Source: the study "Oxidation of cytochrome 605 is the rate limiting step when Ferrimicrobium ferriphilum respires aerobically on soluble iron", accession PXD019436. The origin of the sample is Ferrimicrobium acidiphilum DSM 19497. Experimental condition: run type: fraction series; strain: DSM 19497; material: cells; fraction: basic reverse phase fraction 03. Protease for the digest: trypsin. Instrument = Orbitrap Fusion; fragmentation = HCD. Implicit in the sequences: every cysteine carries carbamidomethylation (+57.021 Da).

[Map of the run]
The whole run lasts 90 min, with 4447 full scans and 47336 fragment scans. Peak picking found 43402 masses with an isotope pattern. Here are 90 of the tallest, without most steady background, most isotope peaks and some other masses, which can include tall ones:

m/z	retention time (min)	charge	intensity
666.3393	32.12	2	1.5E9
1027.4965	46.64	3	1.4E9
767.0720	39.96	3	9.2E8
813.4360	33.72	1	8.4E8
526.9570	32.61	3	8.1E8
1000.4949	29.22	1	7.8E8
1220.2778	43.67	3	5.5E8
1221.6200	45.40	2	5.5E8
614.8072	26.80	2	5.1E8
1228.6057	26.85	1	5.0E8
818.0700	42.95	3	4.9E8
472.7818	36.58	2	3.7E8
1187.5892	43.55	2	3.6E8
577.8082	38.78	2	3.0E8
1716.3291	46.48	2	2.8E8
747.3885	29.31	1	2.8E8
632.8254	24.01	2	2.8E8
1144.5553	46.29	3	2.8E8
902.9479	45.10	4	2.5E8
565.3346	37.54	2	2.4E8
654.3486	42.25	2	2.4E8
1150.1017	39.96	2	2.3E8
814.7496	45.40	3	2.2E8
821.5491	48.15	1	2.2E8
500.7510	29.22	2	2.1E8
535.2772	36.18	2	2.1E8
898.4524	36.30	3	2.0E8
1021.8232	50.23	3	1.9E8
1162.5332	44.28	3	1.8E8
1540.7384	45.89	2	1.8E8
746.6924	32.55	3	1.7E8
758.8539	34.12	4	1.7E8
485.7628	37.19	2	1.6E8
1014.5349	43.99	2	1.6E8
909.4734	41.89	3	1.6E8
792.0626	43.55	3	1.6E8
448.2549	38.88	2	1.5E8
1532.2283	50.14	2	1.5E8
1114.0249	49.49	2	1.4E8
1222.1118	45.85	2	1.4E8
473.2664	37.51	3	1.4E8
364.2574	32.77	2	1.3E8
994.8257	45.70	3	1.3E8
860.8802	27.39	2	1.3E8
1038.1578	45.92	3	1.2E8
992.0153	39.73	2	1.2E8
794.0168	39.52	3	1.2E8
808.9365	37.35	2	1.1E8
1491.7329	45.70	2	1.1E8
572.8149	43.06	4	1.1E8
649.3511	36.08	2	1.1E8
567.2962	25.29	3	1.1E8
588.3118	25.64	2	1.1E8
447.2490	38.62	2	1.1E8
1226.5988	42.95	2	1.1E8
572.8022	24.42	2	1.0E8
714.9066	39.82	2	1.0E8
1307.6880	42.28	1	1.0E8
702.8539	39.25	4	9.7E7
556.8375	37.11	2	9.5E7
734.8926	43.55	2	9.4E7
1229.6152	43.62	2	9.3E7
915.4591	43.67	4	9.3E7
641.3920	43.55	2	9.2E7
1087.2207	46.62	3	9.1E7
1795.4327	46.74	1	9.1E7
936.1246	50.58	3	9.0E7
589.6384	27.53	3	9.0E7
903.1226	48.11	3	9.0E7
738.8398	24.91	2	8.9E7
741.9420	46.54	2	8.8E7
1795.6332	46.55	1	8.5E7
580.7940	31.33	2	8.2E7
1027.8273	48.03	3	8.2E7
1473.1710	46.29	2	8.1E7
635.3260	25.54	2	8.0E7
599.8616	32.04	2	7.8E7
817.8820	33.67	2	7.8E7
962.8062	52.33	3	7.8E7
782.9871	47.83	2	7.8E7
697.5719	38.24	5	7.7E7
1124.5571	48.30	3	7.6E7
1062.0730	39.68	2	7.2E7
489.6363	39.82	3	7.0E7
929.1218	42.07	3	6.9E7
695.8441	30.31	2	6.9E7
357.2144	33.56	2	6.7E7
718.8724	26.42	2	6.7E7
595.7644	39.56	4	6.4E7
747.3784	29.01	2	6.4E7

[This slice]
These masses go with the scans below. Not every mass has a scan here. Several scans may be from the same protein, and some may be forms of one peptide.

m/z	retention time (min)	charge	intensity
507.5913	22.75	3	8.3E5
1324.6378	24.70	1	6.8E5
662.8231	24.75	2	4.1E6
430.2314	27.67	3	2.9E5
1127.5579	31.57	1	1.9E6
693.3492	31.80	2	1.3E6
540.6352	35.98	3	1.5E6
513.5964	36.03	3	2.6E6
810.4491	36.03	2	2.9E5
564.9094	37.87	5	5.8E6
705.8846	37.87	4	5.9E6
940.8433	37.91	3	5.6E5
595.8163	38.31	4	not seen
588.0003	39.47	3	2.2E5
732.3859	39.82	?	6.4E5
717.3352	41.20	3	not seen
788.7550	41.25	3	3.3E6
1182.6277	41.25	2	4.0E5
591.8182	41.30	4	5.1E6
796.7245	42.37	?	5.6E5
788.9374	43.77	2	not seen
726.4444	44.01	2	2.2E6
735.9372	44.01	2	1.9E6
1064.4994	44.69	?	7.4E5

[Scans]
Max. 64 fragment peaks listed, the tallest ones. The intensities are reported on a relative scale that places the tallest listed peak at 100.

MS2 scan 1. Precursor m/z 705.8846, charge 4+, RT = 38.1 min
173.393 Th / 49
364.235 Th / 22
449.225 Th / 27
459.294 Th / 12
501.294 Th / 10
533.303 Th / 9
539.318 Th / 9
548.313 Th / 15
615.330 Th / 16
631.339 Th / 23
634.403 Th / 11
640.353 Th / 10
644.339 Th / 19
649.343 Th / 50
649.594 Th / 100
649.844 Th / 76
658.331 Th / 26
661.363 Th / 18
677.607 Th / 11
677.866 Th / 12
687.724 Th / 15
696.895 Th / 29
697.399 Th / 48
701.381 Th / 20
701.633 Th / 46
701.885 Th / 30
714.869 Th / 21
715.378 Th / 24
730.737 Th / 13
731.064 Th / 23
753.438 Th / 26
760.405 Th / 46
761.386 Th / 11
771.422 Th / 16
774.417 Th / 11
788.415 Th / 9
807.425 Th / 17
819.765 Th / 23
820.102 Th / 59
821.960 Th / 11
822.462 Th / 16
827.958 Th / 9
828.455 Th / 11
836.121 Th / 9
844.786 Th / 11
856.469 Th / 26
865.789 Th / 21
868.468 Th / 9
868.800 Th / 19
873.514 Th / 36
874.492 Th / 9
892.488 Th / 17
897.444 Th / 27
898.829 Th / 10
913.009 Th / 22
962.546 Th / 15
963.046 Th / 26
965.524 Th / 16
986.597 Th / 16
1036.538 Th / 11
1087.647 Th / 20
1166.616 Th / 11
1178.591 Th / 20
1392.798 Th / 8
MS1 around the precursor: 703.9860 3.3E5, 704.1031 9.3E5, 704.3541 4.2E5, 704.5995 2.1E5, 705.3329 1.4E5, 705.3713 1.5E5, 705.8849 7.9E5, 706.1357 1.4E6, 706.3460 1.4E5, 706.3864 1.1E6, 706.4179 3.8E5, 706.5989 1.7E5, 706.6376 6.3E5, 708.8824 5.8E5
Plausible peptides:
  LLHHNYIGTEHILLGLVHEGDGIAAK 0.99
Peaks accounted for: 364.235 [b3+], 449.225 [y9++], 459.294 [y5+], 501.294 [b4+], 548.313 [y16+++], 615.330 [b5+], 631.339 [y7+], 640.353 [y13++], 649.343 [y24++++], 649.594 [y24++++ isotope], 649.844 [y24++++ 2nd isotope], 658.331 [b11++], 687.724 [b18+++], 696.895 [y14++], 697.399 [y14++ isotope], 701.381 [parent-H2O++++], 701.633 [parent-NH3++++], 701.885 [parent-NH3++++ isotope], 714.869 [b12++], 730.737 [b19+++], 753.438 [y15++], 771.422 [b13++], 819.765 [y23+++], 820.102 [y23+++ isotope], 821.960 [y16++], 822.462 [y16++ isotope], 827.958 [b14++], 828.455 [b14++ isotope], 844.786 [b23+++], 856.469 [b15++], 868.468 [b24+++], 868.800 [b24+++ isotope], 897.444 [y9+], 913.009 [b16++], 962.546 [b17++], 963.046 [b17++ isotope], 965.524 [y19++], 1166.616 [y12+], 1178.591 [b10+], 1392.798 [y14+]
Further peaks fit a co-eluting peptide: GPVATILVQSGTLR (2+), giving 533.303 [y5+], 539.318 [b6+], 661.363 [y6+], 873.514 [y8+], 986.597 [y9+], 1087.647 [y10+]

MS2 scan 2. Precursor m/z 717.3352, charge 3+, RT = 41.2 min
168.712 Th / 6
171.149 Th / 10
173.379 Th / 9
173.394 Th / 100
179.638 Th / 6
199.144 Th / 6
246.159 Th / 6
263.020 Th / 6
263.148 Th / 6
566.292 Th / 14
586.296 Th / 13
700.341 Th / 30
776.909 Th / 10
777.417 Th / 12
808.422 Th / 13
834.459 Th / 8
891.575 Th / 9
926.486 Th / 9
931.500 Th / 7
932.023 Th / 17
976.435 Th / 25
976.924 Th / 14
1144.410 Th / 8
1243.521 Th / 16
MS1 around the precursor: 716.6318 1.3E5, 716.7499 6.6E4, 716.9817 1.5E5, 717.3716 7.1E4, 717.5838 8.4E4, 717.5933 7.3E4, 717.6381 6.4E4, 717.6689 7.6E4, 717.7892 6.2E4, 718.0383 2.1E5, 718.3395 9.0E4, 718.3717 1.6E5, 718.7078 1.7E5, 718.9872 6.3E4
Plausible peptides:
  VVDEEHFEEEVELYVQ[Deamidated]R 0.85
  something else 0.15
Peaks accounted for: 171.149 [a2+], 199.144 [b2+], 566.292 [y4+], 808.422 [y6+], 976.435 [y15++], 1243.521 [b10+]

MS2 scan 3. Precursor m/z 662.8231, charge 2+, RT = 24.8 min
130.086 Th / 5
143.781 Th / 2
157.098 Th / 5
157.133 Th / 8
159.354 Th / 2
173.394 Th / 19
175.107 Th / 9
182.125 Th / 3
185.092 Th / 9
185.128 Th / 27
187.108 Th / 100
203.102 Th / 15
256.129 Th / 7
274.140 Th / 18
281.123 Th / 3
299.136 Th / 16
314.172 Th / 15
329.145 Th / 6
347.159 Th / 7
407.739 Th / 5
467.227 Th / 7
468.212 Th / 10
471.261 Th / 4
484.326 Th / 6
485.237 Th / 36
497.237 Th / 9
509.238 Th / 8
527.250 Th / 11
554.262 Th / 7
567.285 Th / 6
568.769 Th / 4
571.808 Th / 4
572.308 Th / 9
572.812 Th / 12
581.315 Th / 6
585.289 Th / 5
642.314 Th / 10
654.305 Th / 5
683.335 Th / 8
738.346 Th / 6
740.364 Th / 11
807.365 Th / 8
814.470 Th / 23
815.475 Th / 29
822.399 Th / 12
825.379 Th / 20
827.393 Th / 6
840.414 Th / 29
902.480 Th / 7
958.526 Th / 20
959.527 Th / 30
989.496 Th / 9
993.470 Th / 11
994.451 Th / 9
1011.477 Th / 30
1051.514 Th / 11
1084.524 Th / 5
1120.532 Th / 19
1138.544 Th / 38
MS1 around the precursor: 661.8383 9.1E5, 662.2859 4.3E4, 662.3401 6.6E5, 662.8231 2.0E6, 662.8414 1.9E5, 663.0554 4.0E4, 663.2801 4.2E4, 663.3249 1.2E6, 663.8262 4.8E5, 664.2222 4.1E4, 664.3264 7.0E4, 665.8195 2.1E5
Plausible peptides:
  LAEPSSGPTPNSPA 0.99
Peaks accounted for: 157.098 [PS-CO internal], 157.133 [a2+], 185.092 [PS internal], 185.128 [b2+], 187.108 [y2+], 256.129 [y3-H2O+], 274.140 [y3+], 281.123 [PNS-H2O internal], 299.136 [PNS internal], 314.172 [b3+], 329.145 [PSSG internal], 467.227 [y5-H2O+], 468.212 [y5-NH3+], 485.237 [y5+], 497.237 [PTPNS internal], 527.250 [PSSGPT internal], 567.285 [b6-H2O+], 585.289 [b6+], 642.314 [b7+], 654.305 [parent-NH3++], 683.335 [y7+], 740.364 [y8+], 822.399 [b9-H2O+], 827.393 [y9+], 840.414 [b9+], 993.470 [y11-H2O+], 994.451 [y11-NH3+], 1011.477 [y11+], 1051.514 [b11+], 1120.532 [b12-H2O+], 1138.544 [b12+]

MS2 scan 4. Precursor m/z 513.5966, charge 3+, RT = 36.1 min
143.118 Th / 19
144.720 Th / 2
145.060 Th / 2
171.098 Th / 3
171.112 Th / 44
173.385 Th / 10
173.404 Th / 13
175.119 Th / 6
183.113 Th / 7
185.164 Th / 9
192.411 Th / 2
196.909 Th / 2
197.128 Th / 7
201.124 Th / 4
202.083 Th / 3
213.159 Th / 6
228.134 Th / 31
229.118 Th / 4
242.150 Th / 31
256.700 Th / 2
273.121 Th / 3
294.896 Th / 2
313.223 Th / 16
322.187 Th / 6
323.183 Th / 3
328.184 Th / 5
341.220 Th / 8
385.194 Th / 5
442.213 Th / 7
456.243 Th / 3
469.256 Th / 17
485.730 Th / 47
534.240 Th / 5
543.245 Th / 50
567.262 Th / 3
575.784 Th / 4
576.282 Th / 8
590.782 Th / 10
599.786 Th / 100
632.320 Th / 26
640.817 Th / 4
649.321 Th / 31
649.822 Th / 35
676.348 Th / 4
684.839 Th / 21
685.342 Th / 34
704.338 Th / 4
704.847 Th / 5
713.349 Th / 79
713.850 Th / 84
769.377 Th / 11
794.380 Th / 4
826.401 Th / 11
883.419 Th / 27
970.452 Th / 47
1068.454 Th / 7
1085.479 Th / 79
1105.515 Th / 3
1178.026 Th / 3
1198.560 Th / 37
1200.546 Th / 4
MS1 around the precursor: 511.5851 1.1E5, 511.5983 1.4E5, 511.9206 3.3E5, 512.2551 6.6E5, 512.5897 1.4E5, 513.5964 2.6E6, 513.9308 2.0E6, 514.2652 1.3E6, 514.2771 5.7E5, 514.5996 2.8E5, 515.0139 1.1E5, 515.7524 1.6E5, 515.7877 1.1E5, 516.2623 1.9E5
Plausible peptides:
  IGAVLDSGGHYFFR 0.99
Peaks accounted for: 143.118 [a2+], 145.060 [SG internal], 171.112 [b2+], 175.119 [y1+], 185.164 [VL-CO internal], 201.124 [LD-CO internal], 202.083 [SGG internal], 213.159 [VL internal], 228.134 [GAV internal], 229.118 [LD internal], 242.150 [b3+], 313.223 [a4+], 322.187 [y2+], 341.220 [b4+], 385.194 [y5++], 442.213 [y7++], 469.256 [y3+], 485.730 [y8++], 534.240 [y9-H2O++], 543.245 [y9++], 590.782 [y10-H2O++], 599.786 [y10++], 632.320 [y4+], 649.321 [y11++], 649.822 [y11++ isotope], 684.839 [y12++], 685.342 [y12++ isotope], 704.338 [y13-H2O++], 713.349 [y13++], 713.850 [y13++ isotope], 769.377 [y5+], 826.401 [y6+], 883.419 [y7+], 970.452 [y8+], 1068.454 [y9-NH3+], 1085.479 [y9+], 1198.560 [y10+]

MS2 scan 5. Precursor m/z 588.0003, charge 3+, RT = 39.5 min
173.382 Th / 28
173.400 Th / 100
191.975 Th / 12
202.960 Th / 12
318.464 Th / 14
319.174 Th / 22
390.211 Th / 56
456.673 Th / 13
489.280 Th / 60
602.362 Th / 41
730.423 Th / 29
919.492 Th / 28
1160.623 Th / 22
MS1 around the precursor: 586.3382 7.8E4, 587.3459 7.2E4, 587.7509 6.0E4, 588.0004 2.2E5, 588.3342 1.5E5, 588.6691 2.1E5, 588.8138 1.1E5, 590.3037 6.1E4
Plausible peptides:
  GKQIYTLDLGALVAGSR 0.90
Peaks accounted for: 319.174 [y3+], 390.211 [y4+], 489.280 [y5+], 602.362 [y6+], 730.423 [y8+], 919.492 [b8+]

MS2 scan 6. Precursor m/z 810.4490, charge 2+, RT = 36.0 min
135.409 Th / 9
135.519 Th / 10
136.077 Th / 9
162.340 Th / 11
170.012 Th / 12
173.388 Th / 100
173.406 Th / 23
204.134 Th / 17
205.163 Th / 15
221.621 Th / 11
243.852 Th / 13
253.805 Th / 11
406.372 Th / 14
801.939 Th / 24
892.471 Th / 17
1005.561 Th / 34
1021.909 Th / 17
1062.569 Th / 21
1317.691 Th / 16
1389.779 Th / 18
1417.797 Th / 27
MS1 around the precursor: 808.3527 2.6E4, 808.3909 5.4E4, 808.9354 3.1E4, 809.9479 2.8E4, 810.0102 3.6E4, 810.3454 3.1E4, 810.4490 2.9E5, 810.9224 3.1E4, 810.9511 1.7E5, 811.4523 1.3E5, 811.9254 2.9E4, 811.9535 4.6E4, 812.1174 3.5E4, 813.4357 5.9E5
Plausible peptides:
  RPSGSFIFLGPTGVGK 0.90
Peaks accounted for: 204.134 [y2+], 801.939 [parent-NH3++], 892.471 [b8+], 1005.561 [b9+], 1062.569 [b10+], 1317.691 [b13+]

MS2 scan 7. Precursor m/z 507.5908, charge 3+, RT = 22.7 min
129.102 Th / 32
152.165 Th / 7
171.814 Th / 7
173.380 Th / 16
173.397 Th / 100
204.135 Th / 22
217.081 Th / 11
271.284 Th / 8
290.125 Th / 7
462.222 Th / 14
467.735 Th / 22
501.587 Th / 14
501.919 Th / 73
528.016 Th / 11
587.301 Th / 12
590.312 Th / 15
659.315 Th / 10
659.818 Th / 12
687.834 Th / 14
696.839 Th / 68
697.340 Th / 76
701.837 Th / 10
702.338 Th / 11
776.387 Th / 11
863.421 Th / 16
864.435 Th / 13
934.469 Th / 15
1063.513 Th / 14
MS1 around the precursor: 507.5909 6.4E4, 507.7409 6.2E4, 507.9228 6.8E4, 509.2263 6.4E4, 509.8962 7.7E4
Plausible peptides:
  KSELEASWKEEGK 0.99
Peaks accounted for: 129.102 [y1-H2O+], 204.135 [y2+], 217.081 [SE internal], 462.222 [y4+], 467.735 [y8++], 501.587 [parent-H2O+++], 501.919 [parent-NH3+++], 587.301 [b5+], 590.312 [y5+], 659.315 [b11++], 659.818 [b11++ isotope], 687.834 [b12++], 696.839 [y12++], 697.340 [y12++ isotope], 776.387 [y6+], 863.421 [y7+], 934.469 [y8+], 1063.513 [y9+]

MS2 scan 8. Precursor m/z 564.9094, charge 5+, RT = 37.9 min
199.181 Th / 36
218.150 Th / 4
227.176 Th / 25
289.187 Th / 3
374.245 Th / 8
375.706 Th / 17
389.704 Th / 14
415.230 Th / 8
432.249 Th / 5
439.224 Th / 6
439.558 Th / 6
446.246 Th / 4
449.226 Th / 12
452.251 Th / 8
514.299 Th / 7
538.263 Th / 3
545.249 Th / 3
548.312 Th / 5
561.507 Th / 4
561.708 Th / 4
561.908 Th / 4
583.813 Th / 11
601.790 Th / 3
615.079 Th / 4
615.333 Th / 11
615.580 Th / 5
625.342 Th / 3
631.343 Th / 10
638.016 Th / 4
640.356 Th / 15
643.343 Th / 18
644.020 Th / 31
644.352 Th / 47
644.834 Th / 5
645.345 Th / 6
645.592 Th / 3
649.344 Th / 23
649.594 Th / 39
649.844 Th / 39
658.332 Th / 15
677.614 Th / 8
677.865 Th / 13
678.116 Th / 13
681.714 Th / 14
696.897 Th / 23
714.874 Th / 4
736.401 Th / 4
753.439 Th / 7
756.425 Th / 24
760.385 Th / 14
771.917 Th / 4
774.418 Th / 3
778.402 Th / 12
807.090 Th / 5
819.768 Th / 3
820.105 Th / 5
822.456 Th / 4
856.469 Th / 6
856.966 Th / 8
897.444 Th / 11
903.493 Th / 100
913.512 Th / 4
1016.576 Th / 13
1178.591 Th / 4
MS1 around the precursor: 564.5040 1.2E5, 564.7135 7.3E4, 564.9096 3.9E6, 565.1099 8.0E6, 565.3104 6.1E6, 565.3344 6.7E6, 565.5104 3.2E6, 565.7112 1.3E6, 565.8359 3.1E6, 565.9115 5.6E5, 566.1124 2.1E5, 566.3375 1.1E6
The same neutral mass as scan 1, at another charge and at about the same time. Shared peaks include that scan's y7+, y9+, y9++, y13++, y14++, y15++, y16+++ and y23+++.
Plausible peptides:
  LLHHNYIGTEHILLGLVHEGDGIAAK 0.99
Peaks accounted for: 199.181 [a2+], 218.150 [y2+], 227.176 [b2+], 289.187 [y3+], 389.704 [b6++], 439.224 [b11+++], 439.558 [b11+++ isotope], 446.246 [b7++], 449.226 [y9++], 548.312 [y16+++], 561.507 [parent-NH3^5], 561.708 [parent-NH3^5 isotope], 561.908 [parent-NH3^5 2nd isotope], 583.813 [y12++], 615.333 [b5+], 631.343 [y7+], 640.356 [y13++], 644.020 [y19+++], 644.352 [y19+++ isotope], 658.332 [b11++], 681.714 [y20+++], 696.897 [y14++], 714.874 [b12++], 753.439 [y15++], 760.385 [y8+], 778.402 [b6+], 807.090 [b22+++], 819.768 [y23+++], 820.105 [y23+++ isotope], 856.469 [b15++], 856.966 [b15++ isotope], 897.444 [y9+], 1178.591 [b10+]
Further peaks fit a co-eluting peptide: ILFIEVGPNK (2+), giving 374.245 [b3+], 415.230 [y4+], 514.299 [y5+], 643.343 [y6+], 756.425 [y7+], 903.493 [y8+], 1016.576 [y9+]

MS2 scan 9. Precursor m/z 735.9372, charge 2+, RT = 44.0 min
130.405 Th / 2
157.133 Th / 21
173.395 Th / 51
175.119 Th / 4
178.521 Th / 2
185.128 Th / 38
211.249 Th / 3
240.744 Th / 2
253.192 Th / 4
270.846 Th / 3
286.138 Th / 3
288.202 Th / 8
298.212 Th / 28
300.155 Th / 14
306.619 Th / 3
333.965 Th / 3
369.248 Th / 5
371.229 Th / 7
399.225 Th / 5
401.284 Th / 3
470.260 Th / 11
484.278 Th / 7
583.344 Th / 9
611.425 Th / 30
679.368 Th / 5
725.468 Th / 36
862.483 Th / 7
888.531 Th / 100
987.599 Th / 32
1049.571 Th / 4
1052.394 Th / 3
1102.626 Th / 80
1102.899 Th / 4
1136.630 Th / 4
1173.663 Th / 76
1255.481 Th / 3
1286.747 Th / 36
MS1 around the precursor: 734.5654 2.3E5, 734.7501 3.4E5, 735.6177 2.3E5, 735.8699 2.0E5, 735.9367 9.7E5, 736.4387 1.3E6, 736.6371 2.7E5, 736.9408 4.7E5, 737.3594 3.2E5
Plausible peptides:
  AILADVYNPLILR 0.99
Peaks accounted for: 157.133 [a2+], 175.119 [y1+], 185.128 [b2+], 286.138 [ADV internal], 288.202 [y2+], 298.212 [b3+], 300.155 [LAD internal], 369.248 [b4+], 399.225 [LADV internal], 401.284 [y3+], 484.278 [b5+], 583.344 [b6+], 611.425 [y5+], 725.468 [y6+], 888.531 [y7+], 987.599 [y8+], 1102.626 [y9+], 1173.663 [y10+], 1286.747 [y11+]

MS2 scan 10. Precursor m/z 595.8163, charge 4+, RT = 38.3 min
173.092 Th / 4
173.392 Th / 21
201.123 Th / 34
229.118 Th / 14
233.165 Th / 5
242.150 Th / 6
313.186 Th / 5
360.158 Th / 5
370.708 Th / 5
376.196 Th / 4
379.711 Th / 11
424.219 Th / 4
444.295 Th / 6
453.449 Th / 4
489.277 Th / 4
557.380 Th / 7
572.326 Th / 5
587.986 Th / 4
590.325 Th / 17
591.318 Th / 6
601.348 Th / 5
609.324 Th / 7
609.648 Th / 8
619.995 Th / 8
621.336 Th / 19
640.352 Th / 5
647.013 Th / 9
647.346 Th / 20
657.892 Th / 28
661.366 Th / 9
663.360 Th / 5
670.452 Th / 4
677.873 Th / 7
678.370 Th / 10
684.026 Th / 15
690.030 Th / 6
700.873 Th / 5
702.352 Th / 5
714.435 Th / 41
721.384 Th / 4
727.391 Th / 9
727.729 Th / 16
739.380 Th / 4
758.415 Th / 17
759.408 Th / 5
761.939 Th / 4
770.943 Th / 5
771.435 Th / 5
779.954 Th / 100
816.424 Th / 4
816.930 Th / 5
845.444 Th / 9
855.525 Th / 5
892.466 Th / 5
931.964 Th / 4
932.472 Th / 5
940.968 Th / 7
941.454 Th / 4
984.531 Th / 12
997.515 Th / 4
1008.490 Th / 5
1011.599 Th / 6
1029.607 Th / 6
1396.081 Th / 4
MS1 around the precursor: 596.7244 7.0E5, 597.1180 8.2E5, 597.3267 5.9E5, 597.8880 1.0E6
Plausible peptides:
  EALQLGHNYIGTEHM[Oxidation]LLGLVR 0.90
Peaks accounted for: 173.092 [a2+], 424.219 [b4-H2O+], 444.295 [y4+], 557.380 [y5+], 591.318 [parent-H2O++++], 609.324 [y16+++], 621.336 [y11++], 647.013 [y17+++], 647.346 [y17+++ isotope], 670.452 [y6+], 677.873 [y12++], 678.370 [y12++ isotope], 727.391 [y19+++], 727.729 [y19+++ isotope], 759.408 [y13++], 816.424 [y14++], 816.930 [y14++ isotope], 1008.490 [b9-H2O+]

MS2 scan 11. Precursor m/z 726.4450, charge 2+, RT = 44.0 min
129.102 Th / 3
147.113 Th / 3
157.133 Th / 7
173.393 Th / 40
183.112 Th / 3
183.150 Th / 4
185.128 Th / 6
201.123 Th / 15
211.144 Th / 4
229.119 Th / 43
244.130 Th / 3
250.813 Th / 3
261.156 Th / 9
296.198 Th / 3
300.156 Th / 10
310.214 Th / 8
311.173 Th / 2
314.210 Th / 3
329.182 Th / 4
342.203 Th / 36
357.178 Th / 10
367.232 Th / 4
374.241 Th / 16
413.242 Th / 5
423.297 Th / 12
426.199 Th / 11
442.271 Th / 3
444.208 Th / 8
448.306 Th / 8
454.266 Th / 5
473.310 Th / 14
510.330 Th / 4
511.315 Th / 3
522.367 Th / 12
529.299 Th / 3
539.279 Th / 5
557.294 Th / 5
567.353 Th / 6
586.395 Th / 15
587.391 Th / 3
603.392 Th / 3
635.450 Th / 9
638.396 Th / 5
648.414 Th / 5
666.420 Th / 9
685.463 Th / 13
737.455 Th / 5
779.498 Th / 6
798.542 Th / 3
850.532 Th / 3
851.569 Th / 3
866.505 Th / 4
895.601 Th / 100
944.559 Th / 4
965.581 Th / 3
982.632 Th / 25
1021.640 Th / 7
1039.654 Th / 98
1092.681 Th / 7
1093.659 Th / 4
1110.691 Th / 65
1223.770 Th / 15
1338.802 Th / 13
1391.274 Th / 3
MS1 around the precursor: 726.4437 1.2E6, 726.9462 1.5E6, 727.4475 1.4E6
Plausible peptides:
  IDLAGSPIVLVLNK 0.99
Peaks accounted for: 129.102 [y1-H2O+], 147.113 [y1+], 157.133 [LA-CO internal], 183.150 [PI-CO internal], 185.128 [LA internal], 201.123 [a2+], 211.144 [PI internal], 229.119 [b2+], 244.130 [y2-NH3+], 261.156 [y2+], 300.156 [DLA internal], 310.214 [PIV internal], 314.210 [a3+], 329.182 [LAGS internal], 342.203 [b3+], 357.178 [DLAG internal], 374.241 [y3+], 413.242 [b4+], 423.297 [PIVL internal], 448.306 [y8++], 473.310 [y4+], 522.367 [PIVLV internal], 529.299 [a6+], 539.279 [b6-H2O+], 557.294 [b6+], 586.395 [y5+], 603.392 [y12-H2O++], 635.450 [PIVLVL internal], 685.463 [y6+], 798.542 [y7+], 866.505 [b9+], 895.601 [y8+], 982.632 [y9+], 1021.640 [y10-H2O+], 1039.654 [y10+], 1092.681 [y11-H2O+], 1093.659 [y11-NH3+], 1110.691 [y11+], 1223.770 [y12+], 1338.802 [y13+]

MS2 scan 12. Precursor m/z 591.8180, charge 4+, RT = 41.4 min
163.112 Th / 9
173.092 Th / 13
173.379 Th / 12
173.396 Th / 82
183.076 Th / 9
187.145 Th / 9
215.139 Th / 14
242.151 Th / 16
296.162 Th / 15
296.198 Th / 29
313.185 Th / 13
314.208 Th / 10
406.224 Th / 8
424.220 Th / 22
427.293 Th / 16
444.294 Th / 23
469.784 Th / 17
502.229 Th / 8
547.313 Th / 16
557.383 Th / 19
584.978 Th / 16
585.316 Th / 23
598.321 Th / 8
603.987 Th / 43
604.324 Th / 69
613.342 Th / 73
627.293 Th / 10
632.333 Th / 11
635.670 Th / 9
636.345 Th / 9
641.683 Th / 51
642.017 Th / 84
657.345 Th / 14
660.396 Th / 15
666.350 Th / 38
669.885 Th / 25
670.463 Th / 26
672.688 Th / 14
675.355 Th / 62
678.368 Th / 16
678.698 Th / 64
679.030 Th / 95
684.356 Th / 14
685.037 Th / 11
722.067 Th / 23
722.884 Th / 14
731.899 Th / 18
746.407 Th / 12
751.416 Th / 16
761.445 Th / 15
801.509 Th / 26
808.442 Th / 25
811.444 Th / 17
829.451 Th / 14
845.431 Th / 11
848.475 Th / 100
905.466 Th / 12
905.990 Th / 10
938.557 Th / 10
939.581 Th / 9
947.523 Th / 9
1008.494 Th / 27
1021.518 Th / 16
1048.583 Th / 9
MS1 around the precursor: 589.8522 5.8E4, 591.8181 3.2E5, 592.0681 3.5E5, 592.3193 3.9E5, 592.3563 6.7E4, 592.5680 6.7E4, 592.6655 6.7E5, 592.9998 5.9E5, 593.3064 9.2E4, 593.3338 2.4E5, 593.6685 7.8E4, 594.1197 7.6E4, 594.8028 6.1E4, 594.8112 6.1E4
Relative to scan 10, the neutral mass is about 15.99 Da lighter. The peaks in common include scan 10's y4+, y5+ and y6+. Shifted by that mass, divided by the ion's charge: that scan's y11++ to 613.342, y12++ to 669.885, y13++ to 751.416, y14++ to 808.442, y16+++ to 603.987.
Plausible peptides:
  EALQLGHNYIGTEHMLLGLVR 0.99
Peaks accounted for: 173.092 [a2+], 183.076 [b2-H2O+], 296.162 [b3-H2O+], 313.185 [ALQ internal], 424.220 [b4-H2O+], 444.294 [y4+], 469.784 [y8++], 557.383 [y5+], 584.978 [y15+++], 585.316 [y15+++ isotope], 603.987 [y16+++], 604.324 [y11-H2O++], 613.342 [y11++], 641.683 [y17+++], 642.017 [y17+++ isotope], 669.885 [y12++], 670.463 [y6+], 684.356 [y18+++], 722.067 [y19+++], 751.416 [y13++], 801.509 [y7+], 808.442 [y14++], 845.431 [b8-H2O+], 905.466 [y16++], 938.557 [y8+], 1008.494 [b9-H2O+]

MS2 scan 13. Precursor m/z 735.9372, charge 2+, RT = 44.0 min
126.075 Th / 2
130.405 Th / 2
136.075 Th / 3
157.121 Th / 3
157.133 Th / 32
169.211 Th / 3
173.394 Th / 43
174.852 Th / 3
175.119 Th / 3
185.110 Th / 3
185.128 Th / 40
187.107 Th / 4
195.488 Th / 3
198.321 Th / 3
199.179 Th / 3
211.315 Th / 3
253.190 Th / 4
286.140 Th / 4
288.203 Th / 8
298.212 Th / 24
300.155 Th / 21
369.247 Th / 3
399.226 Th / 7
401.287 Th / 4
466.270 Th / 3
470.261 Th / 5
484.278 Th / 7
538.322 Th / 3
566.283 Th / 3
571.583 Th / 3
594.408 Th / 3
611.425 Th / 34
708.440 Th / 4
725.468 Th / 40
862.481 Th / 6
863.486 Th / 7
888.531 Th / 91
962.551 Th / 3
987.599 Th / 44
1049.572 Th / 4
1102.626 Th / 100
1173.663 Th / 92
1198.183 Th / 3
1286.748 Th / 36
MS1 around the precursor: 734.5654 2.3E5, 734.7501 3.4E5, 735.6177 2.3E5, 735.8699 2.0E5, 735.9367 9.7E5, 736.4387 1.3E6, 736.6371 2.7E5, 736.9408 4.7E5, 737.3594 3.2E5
Same precursor as scan 9 and at about the same time. Shared peaks include scan 9's y3+, y5+, y6+, y7+, y8+, y9+, y10+ and y11+.
Plausible peptides:
  AILADVYNPLILR 0.99
Peaks accounted for: 136.075 [immonium Y], 157.133 [a2+], 175.119 [y1+], 185.128 [b2+], 286.140 [ADV internal], 288.203 [y2+], 298.212 [b3+], 300.155 [LAD internal], 369.247 [b4+], 399.226 [LADV internal], 401.287 [y3+], 466.270 [b5-H2O+], 484.278 [b5+], 611.425 [y5+], 708.440 [y6-NH3+], 725.468 [y6+], 888.531 [y7+], 987.599 [y8+], 1102.626 [y9+], 1173.663 [y10+], 1286.748 [y11+]

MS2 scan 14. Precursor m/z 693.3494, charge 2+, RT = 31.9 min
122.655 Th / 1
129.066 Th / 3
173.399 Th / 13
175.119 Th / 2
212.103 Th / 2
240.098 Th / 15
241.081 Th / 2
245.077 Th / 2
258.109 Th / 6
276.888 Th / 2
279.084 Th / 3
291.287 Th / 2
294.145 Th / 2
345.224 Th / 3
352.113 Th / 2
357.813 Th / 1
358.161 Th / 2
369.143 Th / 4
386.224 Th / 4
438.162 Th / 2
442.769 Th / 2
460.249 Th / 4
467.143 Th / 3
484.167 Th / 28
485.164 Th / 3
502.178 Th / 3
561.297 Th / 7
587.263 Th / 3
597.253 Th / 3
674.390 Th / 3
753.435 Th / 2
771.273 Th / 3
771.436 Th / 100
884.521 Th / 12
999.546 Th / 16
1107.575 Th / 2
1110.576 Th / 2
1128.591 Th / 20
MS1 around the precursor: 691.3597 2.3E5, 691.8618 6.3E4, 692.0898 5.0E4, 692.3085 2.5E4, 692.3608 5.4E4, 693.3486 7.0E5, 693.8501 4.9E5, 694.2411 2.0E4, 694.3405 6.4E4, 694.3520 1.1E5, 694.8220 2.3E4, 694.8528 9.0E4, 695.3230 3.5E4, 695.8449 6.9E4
Plausible peptides:
  EQEDLPLTDAVR 0.99
Peaks accounted for: 175.119 [y1+], 240.098 [b2-H2O+], 241.081 [b2-NH3+], 245.077 [ED internal], 258.109 [b2+], 345.224 [y3+], 358.161 [EDL internal], 369.143 [b3-H2O+], 386.224 [y7++], 442.769 [y8++], 460.249 [y4+], 484.167 [b4-H2O+], 502.178 [b4+], 561.297 [y5+], 597.253 [b5-H2O+], 674.390 [y6+], 771.436 [y7+], 884.521 [y8+], 999.546 [y9+], 1110.576 [y10-H2O+], 1128.591 [y10+]

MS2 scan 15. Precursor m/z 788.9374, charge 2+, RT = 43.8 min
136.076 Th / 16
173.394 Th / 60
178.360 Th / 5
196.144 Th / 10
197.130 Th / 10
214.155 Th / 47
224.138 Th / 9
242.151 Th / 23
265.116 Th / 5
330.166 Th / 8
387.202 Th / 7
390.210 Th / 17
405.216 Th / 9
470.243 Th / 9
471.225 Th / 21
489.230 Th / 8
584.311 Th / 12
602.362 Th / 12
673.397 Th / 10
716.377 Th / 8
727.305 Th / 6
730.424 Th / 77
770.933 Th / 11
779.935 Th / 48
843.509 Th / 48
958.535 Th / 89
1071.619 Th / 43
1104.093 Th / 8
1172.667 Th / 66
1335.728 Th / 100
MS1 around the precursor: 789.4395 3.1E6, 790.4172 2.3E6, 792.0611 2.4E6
Compared with scan 5, the neutral mass is about 185.12 Da lighter. Shared peaks include that scan's y4+, y6+ and y8+.
Plausible peptides:
  QIYTLDLGALVAGSR 0.99
Peaks accounted for: 136.076 [immonium Y], 214.155 [a2+], 224.138 [b2-H2O+], 242.151 [b2+], 330.166 [TLD internal], 387.202 [b3-H2O+], 390.210 [y4+], 405.216 [b3+], 489.230 [b4-NH3+], 602.362 [y6+], 673.397 [y7+], 730.424 [y8+], 779.935 [parent-H2O++], 843.509 [y9+], 958.535 [y10+], 1071.619 [y11+], 1172.667 [y12+], 1335.728 [y13+]

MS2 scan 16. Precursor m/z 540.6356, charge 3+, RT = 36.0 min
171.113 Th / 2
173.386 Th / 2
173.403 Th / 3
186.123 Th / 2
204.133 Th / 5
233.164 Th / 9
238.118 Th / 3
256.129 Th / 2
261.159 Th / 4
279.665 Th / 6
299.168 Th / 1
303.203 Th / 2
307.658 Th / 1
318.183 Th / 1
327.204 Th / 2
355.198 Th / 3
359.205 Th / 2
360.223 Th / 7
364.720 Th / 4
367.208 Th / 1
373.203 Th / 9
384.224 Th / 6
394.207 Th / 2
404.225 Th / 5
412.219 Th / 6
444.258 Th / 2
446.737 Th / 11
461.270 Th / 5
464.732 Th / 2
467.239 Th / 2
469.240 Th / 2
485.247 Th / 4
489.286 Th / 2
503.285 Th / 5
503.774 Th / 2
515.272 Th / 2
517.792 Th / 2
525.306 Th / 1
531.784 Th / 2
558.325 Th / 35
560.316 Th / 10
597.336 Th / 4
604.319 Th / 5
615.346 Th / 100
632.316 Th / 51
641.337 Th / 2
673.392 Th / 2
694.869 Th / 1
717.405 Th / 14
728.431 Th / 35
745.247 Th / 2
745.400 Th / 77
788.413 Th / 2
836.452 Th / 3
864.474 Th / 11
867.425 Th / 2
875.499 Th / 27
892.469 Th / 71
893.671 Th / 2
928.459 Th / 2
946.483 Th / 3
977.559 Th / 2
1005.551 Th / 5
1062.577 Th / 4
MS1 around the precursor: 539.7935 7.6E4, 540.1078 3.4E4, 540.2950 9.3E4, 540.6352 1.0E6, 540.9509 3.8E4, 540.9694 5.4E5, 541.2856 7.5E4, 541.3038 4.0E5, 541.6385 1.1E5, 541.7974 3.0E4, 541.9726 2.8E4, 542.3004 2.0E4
Same neutral mass as scan 6, in a different charge state and at about the same time. The peaks in common include that scan's b8+, b9+, b10+ and y2+.
Plausible peptides:
  RPSGSFIFLGPTGVGK 0.99
Peaks accounted for: 171.113 [LG internal], 186.123 [y2-H2O+], 204.133 [y2+], 233.164 [FI-CO internal], 238.118 [GPT-H2O internal], 256.129 [GPT internal], 261.159 [FI internal], 279.665 [y6++], 299.168 [y7-H2O++], 303.203 [y3+], 307.658 [b6-H2O++], 318.183 [FLG internal], 355.198 [PTGV internal], 360.223 [y4+], 364.720 [y8++], 373.203 [b7++], 412.219 [PTGVG internal], 446.737 [b8++], 461.270 [y5+], 467.239 [b5-H2O+], 485.247 [b5+], 558.325 [y6+], 597.336 [y7-H2O+], 604.319 [a6+], 615.346 [y7+], 632.316 [b6+], 717.405 [a7+], 728.431 [y8+], 745.400 [b7+], 864.474 [a8+], 875.499 [y9+], 892.469 [b8+], 977.559 [a9+], 1005.551 [b9+], 1062.577 [b10+]

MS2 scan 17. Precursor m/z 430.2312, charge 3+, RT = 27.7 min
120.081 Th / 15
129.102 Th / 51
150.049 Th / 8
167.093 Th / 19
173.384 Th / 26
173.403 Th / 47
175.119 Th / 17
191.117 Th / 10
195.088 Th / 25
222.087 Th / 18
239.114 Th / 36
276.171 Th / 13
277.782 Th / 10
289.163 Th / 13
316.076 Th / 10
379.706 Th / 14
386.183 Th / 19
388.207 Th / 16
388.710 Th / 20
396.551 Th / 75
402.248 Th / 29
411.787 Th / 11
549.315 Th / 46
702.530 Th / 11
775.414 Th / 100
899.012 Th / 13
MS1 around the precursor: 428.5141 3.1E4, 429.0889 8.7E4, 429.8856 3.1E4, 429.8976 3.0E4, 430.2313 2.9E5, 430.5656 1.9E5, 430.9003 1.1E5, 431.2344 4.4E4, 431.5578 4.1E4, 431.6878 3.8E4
Plausible peptides:
  THFKPEFLNR 0.99
Peaks accounted for: 120.081 [immonium F], 175.119 [y1+], 239.114 [b2+], 276.171 [FK internal], 289.163 [y2+], 386.183 [b3+], 388.207 [y6++], 396.551 [y9+++], 402.248 [y3+], 549.315 [y4+], 775.414 [y6+]

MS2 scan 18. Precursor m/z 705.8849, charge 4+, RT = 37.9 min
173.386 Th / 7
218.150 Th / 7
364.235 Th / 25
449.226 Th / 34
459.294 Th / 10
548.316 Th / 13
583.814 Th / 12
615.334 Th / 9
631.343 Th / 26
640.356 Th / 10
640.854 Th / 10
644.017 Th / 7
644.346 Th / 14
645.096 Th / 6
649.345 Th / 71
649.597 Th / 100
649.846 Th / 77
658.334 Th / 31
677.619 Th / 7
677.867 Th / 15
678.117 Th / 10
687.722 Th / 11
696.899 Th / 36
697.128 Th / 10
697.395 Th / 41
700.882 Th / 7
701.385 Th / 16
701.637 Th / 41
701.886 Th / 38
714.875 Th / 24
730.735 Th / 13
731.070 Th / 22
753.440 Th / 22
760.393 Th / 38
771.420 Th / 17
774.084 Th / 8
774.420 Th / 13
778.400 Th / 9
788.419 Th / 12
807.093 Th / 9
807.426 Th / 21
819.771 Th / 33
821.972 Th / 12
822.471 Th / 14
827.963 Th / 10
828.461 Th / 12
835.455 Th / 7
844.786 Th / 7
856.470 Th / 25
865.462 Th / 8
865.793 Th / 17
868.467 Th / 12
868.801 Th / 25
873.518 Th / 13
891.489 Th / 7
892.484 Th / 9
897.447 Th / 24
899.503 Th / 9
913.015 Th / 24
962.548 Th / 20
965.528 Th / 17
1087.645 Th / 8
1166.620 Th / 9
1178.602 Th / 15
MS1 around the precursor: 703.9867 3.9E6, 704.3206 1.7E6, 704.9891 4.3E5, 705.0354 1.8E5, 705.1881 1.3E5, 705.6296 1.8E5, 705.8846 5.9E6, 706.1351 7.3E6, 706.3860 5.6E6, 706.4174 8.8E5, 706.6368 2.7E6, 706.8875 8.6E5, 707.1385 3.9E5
Same neutral mass as scan 8, in a different charge state and at about the same time. Recurring here: scan 8's y9++, y12++, y13++, y14++, y15++, y16+++, y19+++ and y23+++.
Plausible peptides:
  LLHHNYIGTEHILLGLVHEGDGIAAK 0.99
Peaks accounted for: 218.150 [y2+], 364.235 [b3+], 449.226 [y9++], 459.294 [y5+], 548.316 [y16+++], 583.814 [y12++], 615.334 [b5+], 631.343 [y7+], 640.356 [y13++], 640.854 [y13++ isotope], 644.017 [y19+++], 644.346 [y19+++ isotope], 649.345 [y24++++], 649.597 [y24++++ isotope], 649.846 [y24++++ 2nd isotope], 658.334 [b11++], 677.619 [y25++++], 677.867 [y25++++ isotope], 678.117 [y25++++ 2nd isotope], 687.722 [b18+++], 696.899 [y14++], 697.395 [y14++ isotope], 701.385 [parent-H2O++++], 701.637 [parent-NH3++++], 701.886 [parent-NH3++++ isotope], 714.875 [b12++], 730.735 [b19+++], 731.070 [b19+++ isotope], 753.440 [y15++], 760.393 [y8+], 771.420 [b13++], 774.084 [y22+++], 774.420 [y22+++ isotope], 778.400 [b6+], 807.093 [b22+++], 807.426 [b22+++ isotope], 819.771 [y23+++], 821.972 [y16++], 822.471 [y16++ isotope], 827.963 [b14++], 828.461 [b14++ isotope], 844.786 [b23+++], 856.470 [b15++], 865.462 [y24+++], 865.793 [y24+++ isotope], 868.467 [b24+++], 868.801 [b24+++ isotope], 891.489 [b7+], 897.447 [y9+], 913.015 [b16++], 962.548 [b17++], 965.528 [y19++], 1166.620 [y12+], 1178.602 [b10+]

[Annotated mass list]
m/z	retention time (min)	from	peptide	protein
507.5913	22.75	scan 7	KSELEASWKEEGK	clpC1
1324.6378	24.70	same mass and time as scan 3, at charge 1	LAEPSSGPTPNSPA	clpC1
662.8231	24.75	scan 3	LAEPSSGPTPNSPA	clpC1
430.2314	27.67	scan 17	THFKPEFLNR	clpC1
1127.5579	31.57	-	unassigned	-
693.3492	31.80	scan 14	EQEDLPLTDAVR	der
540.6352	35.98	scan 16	RPSGSFIFLGPTGVGK	clpC1
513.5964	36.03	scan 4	IGAVLDSGGHYFFR	paaG1
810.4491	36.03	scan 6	RPSGSFIFLGPTGVGK	clpC1
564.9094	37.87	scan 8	LLHHNYIGTEHILLGLVHEGDGIAAK	clpC1
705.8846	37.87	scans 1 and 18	LLHHNYIGTEHILLGLVHEGDGIAAK	clpC1
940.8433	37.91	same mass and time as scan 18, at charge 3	LLHHNYIGTEHILLGLVHEGDGIAAK	clpC1
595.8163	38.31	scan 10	EALQLGHNYIGTEHM[Oxidation]LLGLVR	clpC1
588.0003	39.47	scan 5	GKQIYTLDLGALVAGSR	clpC1
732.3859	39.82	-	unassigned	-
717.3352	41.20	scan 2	VVDEEHFEEEVELYVQ[Deamidated]R	paaG1
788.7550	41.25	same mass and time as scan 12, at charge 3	EALQLGHNYIGTEHMLLGLVR	clpC1
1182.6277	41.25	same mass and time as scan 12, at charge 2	EALQLGHNYIGTEHMLLGLVR	clpC1
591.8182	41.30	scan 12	EALQLGHNYIGTEHMLLGLVR	clpC1
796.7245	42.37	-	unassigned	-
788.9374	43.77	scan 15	QIYTLDLGALVAGSR	clpC1
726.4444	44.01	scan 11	IDLAGSPIVLVLNK	der
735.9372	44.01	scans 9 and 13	AILADVYNPLILR	paaG1
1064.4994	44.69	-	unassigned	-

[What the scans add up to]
- Scans 1, 3, 5, 6, 7, 8, 10, 12, 15, 16, 17 and 18: 8 peptides of ATP-dependent Clp protease ATP-binding subunit ClpC1 (clpC1, A0A0D8FUM5). These scans cover residues 35-60, 79-92, 107-127, 256-272, 473-485, 556-571 and 714-723 of its 842 residues.
- Scans 2, 4, 9 and 13: 3 peptides of 1,2-epoxyphenylacetyl-CoA isomerase (paaG1, A0A0D8FU83). These scans cover residues 89-101, 146-159 and 190-206 of its 268 residues.
- Scans 11 and 14: 2 peptides of GTPase Der (der, A0A0D8FRW3). These scans cover residues 186-197 and 309-322 of its 454 residues.